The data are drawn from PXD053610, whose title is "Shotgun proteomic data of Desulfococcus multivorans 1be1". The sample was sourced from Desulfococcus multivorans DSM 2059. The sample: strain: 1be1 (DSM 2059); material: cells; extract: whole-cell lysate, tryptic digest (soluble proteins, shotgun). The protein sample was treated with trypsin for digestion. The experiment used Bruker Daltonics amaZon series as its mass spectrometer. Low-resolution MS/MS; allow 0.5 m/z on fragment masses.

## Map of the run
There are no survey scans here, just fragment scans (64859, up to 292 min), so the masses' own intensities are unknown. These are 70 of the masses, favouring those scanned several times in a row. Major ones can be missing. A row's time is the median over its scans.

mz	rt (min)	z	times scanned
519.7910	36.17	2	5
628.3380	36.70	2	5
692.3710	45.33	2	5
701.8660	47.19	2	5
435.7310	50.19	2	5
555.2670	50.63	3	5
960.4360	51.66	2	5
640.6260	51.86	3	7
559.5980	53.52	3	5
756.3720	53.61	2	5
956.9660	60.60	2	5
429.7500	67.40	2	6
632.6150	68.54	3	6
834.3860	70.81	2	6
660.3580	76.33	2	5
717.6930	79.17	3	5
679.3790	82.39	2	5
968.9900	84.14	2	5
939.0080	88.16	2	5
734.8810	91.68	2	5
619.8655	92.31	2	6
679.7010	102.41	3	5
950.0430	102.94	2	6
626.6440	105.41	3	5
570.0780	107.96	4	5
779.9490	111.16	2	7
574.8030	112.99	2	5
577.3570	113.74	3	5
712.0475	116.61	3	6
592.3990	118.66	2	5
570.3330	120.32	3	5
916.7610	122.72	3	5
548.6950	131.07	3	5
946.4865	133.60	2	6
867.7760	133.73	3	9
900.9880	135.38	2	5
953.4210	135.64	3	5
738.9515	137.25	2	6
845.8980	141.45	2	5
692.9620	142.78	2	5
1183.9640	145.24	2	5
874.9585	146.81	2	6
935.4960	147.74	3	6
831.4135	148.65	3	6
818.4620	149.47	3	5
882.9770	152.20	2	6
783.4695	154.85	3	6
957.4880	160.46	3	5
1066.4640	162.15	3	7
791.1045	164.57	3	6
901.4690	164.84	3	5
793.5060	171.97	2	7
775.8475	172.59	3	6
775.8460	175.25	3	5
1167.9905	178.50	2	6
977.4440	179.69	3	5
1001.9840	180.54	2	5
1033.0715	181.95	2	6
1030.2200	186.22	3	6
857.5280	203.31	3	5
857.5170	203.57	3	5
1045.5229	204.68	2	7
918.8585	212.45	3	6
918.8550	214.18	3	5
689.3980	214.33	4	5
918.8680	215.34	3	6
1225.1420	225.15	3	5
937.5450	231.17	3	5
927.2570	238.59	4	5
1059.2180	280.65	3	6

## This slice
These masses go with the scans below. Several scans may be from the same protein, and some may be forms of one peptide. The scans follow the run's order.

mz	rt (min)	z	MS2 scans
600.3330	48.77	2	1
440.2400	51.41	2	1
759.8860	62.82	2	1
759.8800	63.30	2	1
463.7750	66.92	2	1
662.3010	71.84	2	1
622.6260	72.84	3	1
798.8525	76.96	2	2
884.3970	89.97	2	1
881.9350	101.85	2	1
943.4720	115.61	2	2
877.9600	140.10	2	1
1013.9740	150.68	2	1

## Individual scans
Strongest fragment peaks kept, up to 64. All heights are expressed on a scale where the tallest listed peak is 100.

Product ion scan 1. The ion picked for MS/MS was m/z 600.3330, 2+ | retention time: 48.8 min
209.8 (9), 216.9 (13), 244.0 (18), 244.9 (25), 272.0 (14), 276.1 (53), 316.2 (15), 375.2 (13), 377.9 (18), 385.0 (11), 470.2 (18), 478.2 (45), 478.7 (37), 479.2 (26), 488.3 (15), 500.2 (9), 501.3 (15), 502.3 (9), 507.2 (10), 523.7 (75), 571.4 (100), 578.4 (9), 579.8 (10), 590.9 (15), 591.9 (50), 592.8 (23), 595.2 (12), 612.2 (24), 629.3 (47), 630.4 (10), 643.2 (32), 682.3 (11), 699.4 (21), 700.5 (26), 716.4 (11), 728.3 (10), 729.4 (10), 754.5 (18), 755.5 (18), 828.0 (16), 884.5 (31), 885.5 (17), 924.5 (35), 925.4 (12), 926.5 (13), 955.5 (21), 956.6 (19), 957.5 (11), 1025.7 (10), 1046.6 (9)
Identified fragments: y2 at 276.1, b3 at 316.2, y3 at 375.2, y9^2 at 478.2, b5 at 501.3, y5 at 571.4, b6-NH3 at 612.2, b6 at 629.3, b6 13C at 630.4, y6-NH3 at 682.3, y6 at 699.4, y8 at 884.5, y8 13C at 885.5, b9 at 924.5, b9 13C at 925.4, y9 at 955.5, b10 at 1025.7
Candidate: MIAGQQPVVTR [confident]
Source protein: Large ribosomal subunit protein uL5 (rplE, S7ULK8)

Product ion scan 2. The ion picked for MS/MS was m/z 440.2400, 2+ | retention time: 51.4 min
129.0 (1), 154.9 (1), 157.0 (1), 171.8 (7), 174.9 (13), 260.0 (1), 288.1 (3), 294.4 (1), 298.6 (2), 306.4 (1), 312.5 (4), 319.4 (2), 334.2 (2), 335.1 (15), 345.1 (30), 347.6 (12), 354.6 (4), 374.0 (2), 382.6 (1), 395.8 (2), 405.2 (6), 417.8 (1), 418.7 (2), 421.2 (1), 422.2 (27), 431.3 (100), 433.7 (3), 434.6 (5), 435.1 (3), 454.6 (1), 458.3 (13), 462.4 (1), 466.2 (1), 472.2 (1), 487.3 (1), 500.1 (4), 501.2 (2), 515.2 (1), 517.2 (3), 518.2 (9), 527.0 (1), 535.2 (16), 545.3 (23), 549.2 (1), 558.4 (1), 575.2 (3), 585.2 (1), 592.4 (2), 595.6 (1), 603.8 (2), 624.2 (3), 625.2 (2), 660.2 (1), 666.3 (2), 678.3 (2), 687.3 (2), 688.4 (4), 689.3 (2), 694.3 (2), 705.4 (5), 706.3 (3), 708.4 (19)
Identified fragments: b2 at 171.8, y1 at 174.9, y2 at 288.1, b3 at 335.1, y3 at 345.1, y6^2 at 354.6, b4-NH3 at 405.2, b4 at 422.2, precursor-H2O^2 at 431.3, y4 at 458.3, b5-H2O at 517.2, b5-NH3 at 518.2, b5 at 535.2, y5 at 545.3, b6-NH3 at 575.2, b6 at 592.4, b7-H2O at 687.3, b7-NH3 at 688.4, b7-NH3 13C at 689.3, b7 at 705.4, b7 13C at 706.3, y6 at 708.4
Candidate: GNYSLGIR [probable]
Source protein: Large ribosomal subunit protein uL5 (rplE, S7ULK8)

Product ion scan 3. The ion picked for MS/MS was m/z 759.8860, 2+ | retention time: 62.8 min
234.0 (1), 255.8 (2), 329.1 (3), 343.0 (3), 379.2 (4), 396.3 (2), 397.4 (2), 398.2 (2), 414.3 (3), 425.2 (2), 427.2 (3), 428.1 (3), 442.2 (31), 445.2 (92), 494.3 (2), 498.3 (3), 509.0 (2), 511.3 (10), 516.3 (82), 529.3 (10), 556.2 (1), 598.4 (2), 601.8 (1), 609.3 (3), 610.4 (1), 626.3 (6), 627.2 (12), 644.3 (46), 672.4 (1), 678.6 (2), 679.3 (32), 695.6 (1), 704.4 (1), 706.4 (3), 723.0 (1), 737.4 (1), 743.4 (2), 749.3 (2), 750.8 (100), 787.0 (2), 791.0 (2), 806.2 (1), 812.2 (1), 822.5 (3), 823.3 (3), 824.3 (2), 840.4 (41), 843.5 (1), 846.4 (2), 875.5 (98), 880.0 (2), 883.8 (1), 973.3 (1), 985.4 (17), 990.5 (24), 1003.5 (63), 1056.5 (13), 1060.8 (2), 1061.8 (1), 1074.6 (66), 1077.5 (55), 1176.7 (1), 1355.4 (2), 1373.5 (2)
Identified fragments: a4 at 414.3, b4-NH3 at 425.2, y4-H2O at 427.2, y4-NH3 at 428.1, b4 at 442.2, y4 at 445.2, y5-H2O at 498.3, b5-H2O at 511.3, y5 at 516.3, b5 at 529.3, b6-H2O at 626.3, b6-NH3 at 627.2, b6 at 644.3, y6 at 679.3, precursor-H2O^2 at 750.8, b8-H2O at 822.5, b8 at 840.4, y8 at 875.5, b9-H2O at 985.4, y9 at 990.5, b9 at 1003.5, b10-H2O at 1056.5, b10 at 1074.6, y10 at 1077.5
Candidate: IDNVSDPVYAPNSK [confident]
Source protein: catalase (dsmv_2259, S7V3N6)

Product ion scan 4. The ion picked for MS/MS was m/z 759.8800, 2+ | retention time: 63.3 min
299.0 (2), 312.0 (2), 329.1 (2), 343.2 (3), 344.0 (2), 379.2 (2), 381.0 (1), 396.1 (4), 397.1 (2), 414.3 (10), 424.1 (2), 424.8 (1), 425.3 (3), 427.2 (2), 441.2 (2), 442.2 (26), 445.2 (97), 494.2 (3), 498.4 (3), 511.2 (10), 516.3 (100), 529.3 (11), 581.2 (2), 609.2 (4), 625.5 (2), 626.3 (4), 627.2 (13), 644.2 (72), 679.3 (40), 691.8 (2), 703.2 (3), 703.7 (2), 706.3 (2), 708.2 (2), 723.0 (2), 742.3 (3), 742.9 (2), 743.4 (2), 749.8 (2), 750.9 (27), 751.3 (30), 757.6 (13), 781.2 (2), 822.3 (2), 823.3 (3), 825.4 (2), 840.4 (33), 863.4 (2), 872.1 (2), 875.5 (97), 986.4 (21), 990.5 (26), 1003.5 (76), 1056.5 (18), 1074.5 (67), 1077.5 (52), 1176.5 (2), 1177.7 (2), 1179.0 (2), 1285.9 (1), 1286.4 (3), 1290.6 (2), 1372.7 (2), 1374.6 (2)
The same precursor as scan 3 and at about the same time. The peaks in common include scan 3's b9, b10, y4, y5, y6, y8, y9 and y10.
Identified fragments: b3 at 343.2, a4 at 414.3, b4-H2O at 424.1, b4-NH3 at 425.3, y4-H2O at 427.2, b4 at 442.2, y4 at 445.2, y5-H2O at 498.4, b5-H2O at 511.2, y5 at 516.3, b5 at 529.3, b6-H2O at 626.3, b6-NH3 at 627.2, b6 at 644.2, y6 at 679.3, precursor-H2O^2 at 750.9, b8-NH3 at 823.3, b8 at 840.4, y8 at 875.5, b9-NH3 at 986.4, y9 at 990.5, b9 at 1003.5, b10-H2O at 1056.5, b10 at 1074.5, y10 at 1077.5, b13 at 1372.7
Candidate: IDNVSDPVYAPNSK [confident]
Source protein: catalase (dsmv_2259, S7V3N6)

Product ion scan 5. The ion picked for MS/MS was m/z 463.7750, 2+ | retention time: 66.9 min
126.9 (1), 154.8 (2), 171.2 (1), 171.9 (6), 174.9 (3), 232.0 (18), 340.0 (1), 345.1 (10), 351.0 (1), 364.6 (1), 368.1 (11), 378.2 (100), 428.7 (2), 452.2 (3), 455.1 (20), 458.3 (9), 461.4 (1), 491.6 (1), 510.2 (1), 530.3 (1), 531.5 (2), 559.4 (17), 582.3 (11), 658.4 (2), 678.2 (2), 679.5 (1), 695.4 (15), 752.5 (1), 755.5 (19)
Identified fragments: b2-NH3 at 154.8, b2 at 171.9, y1 at 174.9, y2 at 232.0, y3 at 345.1, b4 at 368.1, y7^2 at 378.2, b5-NH3 at 452.2, y4 at 458.3, y5 at 559.4, b6 at 582.3, y6 at 658.4, b7-NH3 at 678.2, b7 at 695.4, y7 at 755.5
Candidate: GNPVTLLGR [confident]
Source protein: Thiol peroxidase (tpx, S7TY10)

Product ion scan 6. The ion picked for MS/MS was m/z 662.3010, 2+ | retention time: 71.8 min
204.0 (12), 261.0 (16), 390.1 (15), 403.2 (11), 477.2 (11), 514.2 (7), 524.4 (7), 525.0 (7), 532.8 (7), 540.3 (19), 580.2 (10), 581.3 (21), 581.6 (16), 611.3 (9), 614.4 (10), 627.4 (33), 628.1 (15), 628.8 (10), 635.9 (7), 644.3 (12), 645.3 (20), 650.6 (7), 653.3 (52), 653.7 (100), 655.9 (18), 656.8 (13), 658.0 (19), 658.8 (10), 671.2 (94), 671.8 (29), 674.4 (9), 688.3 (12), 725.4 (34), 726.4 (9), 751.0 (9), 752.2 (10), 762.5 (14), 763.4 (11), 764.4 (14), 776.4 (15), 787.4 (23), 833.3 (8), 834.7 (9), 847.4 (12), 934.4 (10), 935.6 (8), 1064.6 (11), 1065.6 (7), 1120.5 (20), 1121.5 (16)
Identified fragments: y2 at 204.0, b2 at 261.0, y4 or b3 at 390.1, y5 at 477.2, y6-H2O at 645.3, precursor-H2O^2 at 653.7, y8 at 833.3, b7 at 847.4, y9 or b8 at 934.4, b10 at 1120.5, b10 13C at 1121.5
Candidate: YPETAVWSADGK [confident]
Source protein: catalase (dsmv_2259, S7V3N6)

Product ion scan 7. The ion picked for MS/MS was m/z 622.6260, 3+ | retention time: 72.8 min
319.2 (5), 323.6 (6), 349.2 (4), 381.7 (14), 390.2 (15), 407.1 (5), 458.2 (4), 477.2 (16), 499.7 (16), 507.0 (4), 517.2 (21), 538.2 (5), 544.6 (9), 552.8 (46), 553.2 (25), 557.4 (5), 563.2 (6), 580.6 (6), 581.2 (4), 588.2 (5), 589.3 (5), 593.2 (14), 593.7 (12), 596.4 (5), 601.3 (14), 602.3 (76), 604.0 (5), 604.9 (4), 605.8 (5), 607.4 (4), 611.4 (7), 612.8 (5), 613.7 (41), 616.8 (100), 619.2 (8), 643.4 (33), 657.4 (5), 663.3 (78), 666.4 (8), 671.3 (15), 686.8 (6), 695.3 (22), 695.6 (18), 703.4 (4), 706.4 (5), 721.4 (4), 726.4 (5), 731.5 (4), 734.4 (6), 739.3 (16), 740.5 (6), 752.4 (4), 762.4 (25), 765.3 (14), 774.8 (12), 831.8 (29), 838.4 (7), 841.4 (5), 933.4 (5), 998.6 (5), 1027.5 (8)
Identified fragments: y3 at 319.2, y7^2 at 381.7, y4 at 390.2, y5 at 477.2, b9^2 at 517.2, b10^2 at 552.8, b11-H2O^2 or y16-H2O^3 at 593.2, b11^2 at 602.3, precursor-H2O^3 at 616.8, y6 at 663.3, b12^2 at 695.3, b6 at 706.4, b13^2 at 739.3, y13^2 at 740.5, y7 at 762.4, b14-H2O^2 at 765.3, b14^2 at 774.8
Candidate: ADAERYPETAVWSADGK [confident]
Source protein: catalase (dsmv_2259, S7V3N6)

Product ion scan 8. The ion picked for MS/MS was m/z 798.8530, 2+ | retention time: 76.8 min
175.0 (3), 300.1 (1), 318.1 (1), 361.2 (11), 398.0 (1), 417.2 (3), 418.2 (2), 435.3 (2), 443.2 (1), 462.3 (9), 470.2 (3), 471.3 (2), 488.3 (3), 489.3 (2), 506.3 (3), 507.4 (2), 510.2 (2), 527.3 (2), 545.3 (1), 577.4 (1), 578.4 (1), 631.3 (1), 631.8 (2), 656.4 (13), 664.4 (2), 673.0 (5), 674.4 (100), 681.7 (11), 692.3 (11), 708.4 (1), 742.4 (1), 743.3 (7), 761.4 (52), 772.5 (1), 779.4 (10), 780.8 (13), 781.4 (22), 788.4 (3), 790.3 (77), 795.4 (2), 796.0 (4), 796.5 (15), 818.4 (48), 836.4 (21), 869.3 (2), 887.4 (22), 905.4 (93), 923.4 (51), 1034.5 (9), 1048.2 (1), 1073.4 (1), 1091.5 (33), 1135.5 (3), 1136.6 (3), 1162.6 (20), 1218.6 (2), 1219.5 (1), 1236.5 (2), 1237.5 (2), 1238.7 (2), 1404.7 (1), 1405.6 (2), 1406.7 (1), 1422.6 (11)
Identified fragments: y1 at 175.0, y2 at 361.2, b4-H2O at 417.2, b4 at 435.3, y3 at 462.3, b5-H2O at 488.3, b5 at 506.3, b6-H2O at 545.3, y12^2 at 631.8, y5-H2O at 656.4, a7 at 664.4, y13-H2O^2 at 673.0, y5 at 674.4, y13^2 at 681.7, b7 at 692.3, y6-H2O at 743.3, y6 at 761.4, b8 at 779.4, precursor-H2O^2 at 790.3, y7 at 818.4, b9 at 836.4, y8-H2O at 887.4, y8 at 905.4, b10 at 923.4, y9 at 1034.5, y10 at 1091.5, b12 at 1135.5, b12 13C at 1136.6, y11 at 1162.6, b13-H2O at 1218.6, b13-H2O 13C at 1219.5, b13 at 1236.5, b13 13C at 1237.5, b14-NH3 at 1405.6, b14-NH3 13C at 1406.7, b14 at 1422.6
Candidate: FSTVAGESGSPDTWR [confident]
Source protein: catalase (dsmv_2259, S7V3N6)

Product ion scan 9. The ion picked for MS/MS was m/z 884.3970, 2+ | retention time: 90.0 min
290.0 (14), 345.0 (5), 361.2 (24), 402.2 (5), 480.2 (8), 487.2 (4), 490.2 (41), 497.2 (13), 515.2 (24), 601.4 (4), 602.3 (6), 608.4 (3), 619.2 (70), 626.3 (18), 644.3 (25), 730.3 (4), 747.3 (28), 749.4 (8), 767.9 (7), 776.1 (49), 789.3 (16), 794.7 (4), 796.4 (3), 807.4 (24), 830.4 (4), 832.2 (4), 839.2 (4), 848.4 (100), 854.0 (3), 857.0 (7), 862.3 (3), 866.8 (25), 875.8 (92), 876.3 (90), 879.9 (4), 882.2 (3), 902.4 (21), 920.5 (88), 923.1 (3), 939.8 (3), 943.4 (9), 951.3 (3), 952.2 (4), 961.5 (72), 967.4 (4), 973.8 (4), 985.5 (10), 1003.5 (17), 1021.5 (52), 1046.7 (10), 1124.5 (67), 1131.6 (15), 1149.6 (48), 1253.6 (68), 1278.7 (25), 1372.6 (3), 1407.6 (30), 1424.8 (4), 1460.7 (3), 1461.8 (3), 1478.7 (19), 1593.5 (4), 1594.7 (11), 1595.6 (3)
Identified fragments: y2 at 290.0, b3 at 345.0, y3 at 361.2, b4 at 402.2, a5 at 487.2, y4 at 490.2, b5-H2O at 497.2, b5 at 515.2, y5-H2O at 601.4, y5-NH3 at 602.3, y5 at 619.2, b6-H2O at 626.3, b6 at 644.3, y6-NH3 at 730.3, y6 at 747.3, y13^2 at 776.1, b7-H2O at 789.3, b7 at 807.4, y7-H2O at 830.4, y7 at 848.4, precursor-H2O^2 at 875.8, precursor-NH3^2 at 876.3, b8-H2O at 902.4, b8 at 920.5, y8-H2O at 943.4, y8 at 961.5, b9-H2O at 1003.5, b9 at 1021.5, y9 at 1124.5, b10-H2O at 1131.6, b10 at 1149.6, y10 at 1253.6, b11 at 1278.7, b12 at 1407.6, b13-H2O at 1460.7, b13 at 1478.7
Candidate: TDQGIEYLTQEEADR [confident]
Source protein: catalase (dsmv_2259, S7V3N6)

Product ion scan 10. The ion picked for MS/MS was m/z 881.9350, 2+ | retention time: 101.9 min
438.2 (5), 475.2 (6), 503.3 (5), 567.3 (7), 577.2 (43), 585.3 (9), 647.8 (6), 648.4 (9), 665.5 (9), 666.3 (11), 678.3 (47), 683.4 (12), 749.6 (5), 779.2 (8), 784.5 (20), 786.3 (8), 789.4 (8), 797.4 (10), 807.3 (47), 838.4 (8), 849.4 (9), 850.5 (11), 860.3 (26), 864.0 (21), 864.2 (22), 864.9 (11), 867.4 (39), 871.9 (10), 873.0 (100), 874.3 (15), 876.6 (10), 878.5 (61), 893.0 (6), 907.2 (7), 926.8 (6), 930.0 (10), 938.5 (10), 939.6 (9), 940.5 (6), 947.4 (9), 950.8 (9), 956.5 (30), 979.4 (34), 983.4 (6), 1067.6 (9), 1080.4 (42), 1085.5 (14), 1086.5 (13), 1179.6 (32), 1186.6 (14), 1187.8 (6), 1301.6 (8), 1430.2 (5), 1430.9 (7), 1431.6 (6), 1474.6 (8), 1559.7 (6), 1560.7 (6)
Identified fragments: b6-NH3 at 567.3, y5 at 577.2, b7-H2O at 665.5, b7-NH3 at 666.3, y6 at 678.3, b7 at 683.4, b8 at 784.5, y7-H2O at 789.4, y7 at 807.3, y8-H2O at 860.3, b9-H2O at 867.4, precursor-H2O^2 at 873.0, y8 at 878.5, b10-H2O at 938.5, b10 at 956.5, y9 at 979.4, b11-H2O at 1067.6, y10 at 1080.4, b11 at 1085.5, y11 at 1179.6, b12 at 1186.6, b12 13C at 1187.8, b13 at 1301.6, b15 at 1559.7, b15 13C at 1560.7
Candidate: GLNISVVTTAETDEEGK [confident]
Source protein: Large ribosomal subunit protein uL5 (rplE, S7ULK8)

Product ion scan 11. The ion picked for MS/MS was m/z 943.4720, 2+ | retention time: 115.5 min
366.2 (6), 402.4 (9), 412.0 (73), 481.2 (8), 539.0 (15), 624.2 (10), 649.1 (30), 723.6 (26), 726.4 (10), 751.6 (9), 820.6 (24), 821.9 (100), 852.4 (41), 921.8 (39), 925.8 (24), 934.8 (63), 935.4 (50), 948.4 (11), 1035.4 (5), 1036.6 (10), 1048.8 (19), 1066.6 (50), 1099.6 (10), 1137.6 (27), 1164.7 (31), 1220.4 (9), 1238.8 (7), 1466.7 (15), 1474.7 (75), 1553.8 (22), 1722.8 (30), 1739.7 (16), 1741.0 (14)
Identified fragments: b5 at 412.0, a6 at 481.2, b7 at 624.2, b8 at 723.6, y8 at 820.6, y16^2 at 821.9, b9 at 852.4, y9 at 921.8, precursor-H2O^2 at 934.8, precursor-NH3^2 at 935.4, b11 at 1066.6, b12 at 1137.6, b13-H2O at 1220.4, b13 at 1238.8, b15 at 1466.7, y14 at 1474.7, b16 at 1553.8, b18 at 1739.7
Candidate: AGDPAPDVELTATDLSSVK [confident]
Source protein: Thiol peroxidase (tpx, S7TY10)

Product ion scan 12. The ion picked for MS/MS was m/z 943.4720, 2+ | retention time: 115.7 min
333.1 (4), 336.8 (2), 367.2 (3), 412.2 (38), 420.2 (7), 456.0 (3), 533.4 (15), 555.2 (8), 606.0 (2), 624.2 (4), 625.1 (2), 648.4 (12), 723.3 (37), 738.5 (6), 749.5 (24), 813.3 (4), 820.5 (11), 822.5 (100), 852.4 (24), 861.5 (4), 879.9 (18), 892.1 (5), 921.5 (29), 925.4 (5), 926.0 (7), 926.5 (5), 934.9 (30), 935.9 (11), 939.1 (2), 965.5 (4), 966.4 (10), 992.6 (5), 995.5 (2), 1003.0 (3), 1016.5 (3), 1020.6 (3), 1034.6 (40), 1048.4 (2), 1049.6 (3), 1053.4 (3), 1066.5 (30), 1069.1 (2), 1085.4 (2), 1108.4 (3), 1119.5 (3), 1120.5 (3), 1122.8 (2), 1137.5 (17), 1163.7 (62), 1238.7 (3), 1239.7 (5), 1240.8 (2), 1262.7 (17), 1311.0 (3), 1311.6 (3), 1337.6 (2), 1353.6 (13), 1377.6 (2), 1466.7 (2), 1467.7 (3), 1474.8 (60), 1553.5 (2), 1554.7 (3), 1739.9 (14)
The same precursor as scan 11 and at about the same time. The peaks in common include scan 11's b11, b12, b13, b15, b18, y8, y9 and y14.
Identified fragments: y3 at 333.1, b5 at 412.2, y4 at 420.2, y5 at 533.4, b7 at 624.2, b7 13C at 625.1, y6 at 648.4, b8 at 723.3, y7 at 749.5, y8 at 820.5, b9 at 852.4, y17^2 at 879.9, y9 at 921.5, b10 at 965.5, y10 at 1034.6, b11-H2O at 1048.4, b11 at 1066.5, b12-H2O at 1119.5, b12-NH3 at 1120.5, b12 at 1137.5, y11 at 1163.7, b13 at 1238.7, y12 at 1262.7, b14 at 1353.6, y13 at 1377.6, b15 at 1466.7, y14 at 1474.8, b18 at 1739.9
Candidate: AGDPAPDVELTATDLSSVK [confident]
Source protein: Thiol peroxidase (tpx, S7TY10)

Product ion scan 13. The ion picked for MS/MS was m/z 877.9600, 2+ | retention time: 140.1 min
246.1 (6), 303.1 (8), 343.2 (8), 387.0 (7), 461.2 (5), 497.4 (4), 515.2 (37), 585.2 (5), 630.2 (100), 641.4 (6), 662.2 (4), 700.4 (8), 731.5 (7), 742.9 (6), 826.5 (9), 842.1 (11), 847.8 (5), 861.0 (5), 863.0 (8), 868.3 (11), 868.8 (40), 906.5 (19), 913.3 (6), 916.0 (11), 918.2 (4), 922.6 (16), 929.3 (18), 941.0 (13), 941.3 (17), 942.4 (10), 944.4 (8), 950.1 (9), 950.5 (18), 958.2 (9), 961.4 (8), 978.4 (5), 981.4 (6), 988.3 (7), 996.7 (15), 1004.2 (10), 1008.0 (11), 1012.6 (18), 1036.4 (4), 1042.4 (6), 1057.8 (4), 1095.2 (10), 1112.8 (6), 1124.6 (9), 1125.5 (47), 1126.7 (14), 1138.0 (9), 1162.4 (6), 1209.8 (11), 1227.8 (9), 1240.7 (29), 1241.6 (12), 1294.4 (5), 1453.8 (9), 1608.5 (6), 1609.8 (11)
Identified fragments: y2 at 246.1, y3 at 303.1, y5 at 515.2, b6 at 585.2, y6 at 630.2, y12-H2O^2 at 641.4, b8 at 826.5, precursor-H2O^2 at 868.8, a9 at 913.3, y9 at 929.3, b9 at 941.3, b9 13C at 942.4, b10 at 1012.6, b11 at 1125.5, b11 13C at 1126.7, b12 at 1240.7, b12 13C at 1241.6, b16 at 1608.5
Candidate: AEALAELQDALDPDGVK [confident]
Source protein: Phenylalanine--tRNA ligase alpha subunit (pheS, S7VDR8)

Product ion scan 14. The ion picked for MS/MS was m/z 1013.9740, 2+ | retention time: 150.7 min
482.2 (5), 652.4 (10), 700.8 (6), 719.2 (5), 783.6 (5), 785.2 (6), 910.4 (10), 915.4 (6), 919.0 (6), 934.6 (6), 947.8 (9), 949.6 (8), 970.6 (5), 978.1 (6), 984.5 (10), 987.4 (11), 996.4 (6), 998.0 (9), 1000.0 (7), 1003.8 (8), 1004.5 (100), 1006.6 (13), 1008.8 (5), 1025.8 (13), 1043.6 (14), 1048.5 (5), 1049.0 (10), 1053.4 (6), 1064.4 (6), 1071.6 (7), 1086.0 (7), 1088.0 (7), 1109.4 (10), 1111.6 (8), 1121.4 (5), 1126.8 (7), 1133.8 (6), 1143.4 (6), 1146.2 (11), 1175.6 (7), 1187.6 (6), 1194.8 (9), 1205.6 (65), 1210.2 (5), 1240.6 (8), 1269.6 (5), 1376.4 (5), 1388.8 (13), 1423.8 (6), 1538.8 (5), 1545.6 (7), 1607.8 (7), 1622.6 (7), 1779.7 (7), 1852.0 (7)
Identified fragments: y4 at 482.2, y7 at 783.6, a10 at 987.4, precursor-H2O^2 at 1004.5, y10 at 1111.6, y11 at 1240.6, b15 at 1545.6, y14 at 1607.8, b17 at 1779.7
Candidate: GSGAFGYFEVTQDVSAYTK [possible]
Source protein: catalase (dsmv_2259, S7V3N6), if the peptide is right

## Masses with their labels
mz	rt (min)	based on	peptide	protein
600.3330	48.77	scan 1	MIAGQQPVVTR	rplE
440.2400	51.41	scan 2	GNYSLGIR	rplE
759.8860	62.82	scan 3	IDNVSDPVYAPNSK	catalase (S7V3N6)
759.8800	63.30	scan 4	IDNVSDPVYAPNSK	catalase (S7V3N6)
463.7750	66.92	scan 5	GNPVTLLGR	tpx
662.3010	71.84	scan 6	YPETAVWSADGK	catalase (S7V3N6)
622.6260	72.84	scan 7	ADAERYPETAVWSADGK	catalase (S7V3N6)
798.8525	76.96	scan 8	FSTVAGESGSPDTWR	catalase (S7V3N6)
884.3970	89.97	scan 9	TDQGIEYLTQEEADR	catalase (S7V3N6)
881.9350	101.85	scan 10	GLNISVVTTAETDEEGK	rplE
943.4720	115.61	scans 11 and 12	AGDPAPDVELTATDLSSVK	tpx
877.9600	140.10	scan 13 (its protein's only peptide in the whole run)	AEALAELQDALDPDGVK	pheS (rests on one peptide)
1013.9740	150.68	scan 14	GSGAFGYFEVTQDVSAYTK (uncertain)	catalase (S7V3N6), if the peptide is right

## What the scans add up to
- Scans 1, 2 and 10: 3 peptides of Large ribosomal subunit protein uL5 (rplE, S7ULK8). These scans cover residues 59-69, 126-133 and 151-167 of its 179 residues.
- Scans 3, 4, 6, 7, 8 and 9: 5 peptides of catalase (dsmv_2259, S7V3N6). These scans cover residues 94-108, 219-233, 374-387 and 392-408 of its 484 residues. Scan 14 may belong here too.
- Scans 5, 11 and 12: 2 peptides of Thiol peroxidase (tpx, S7TY10). These scans cover residues 12-20 and 24-42 of its 171 residues.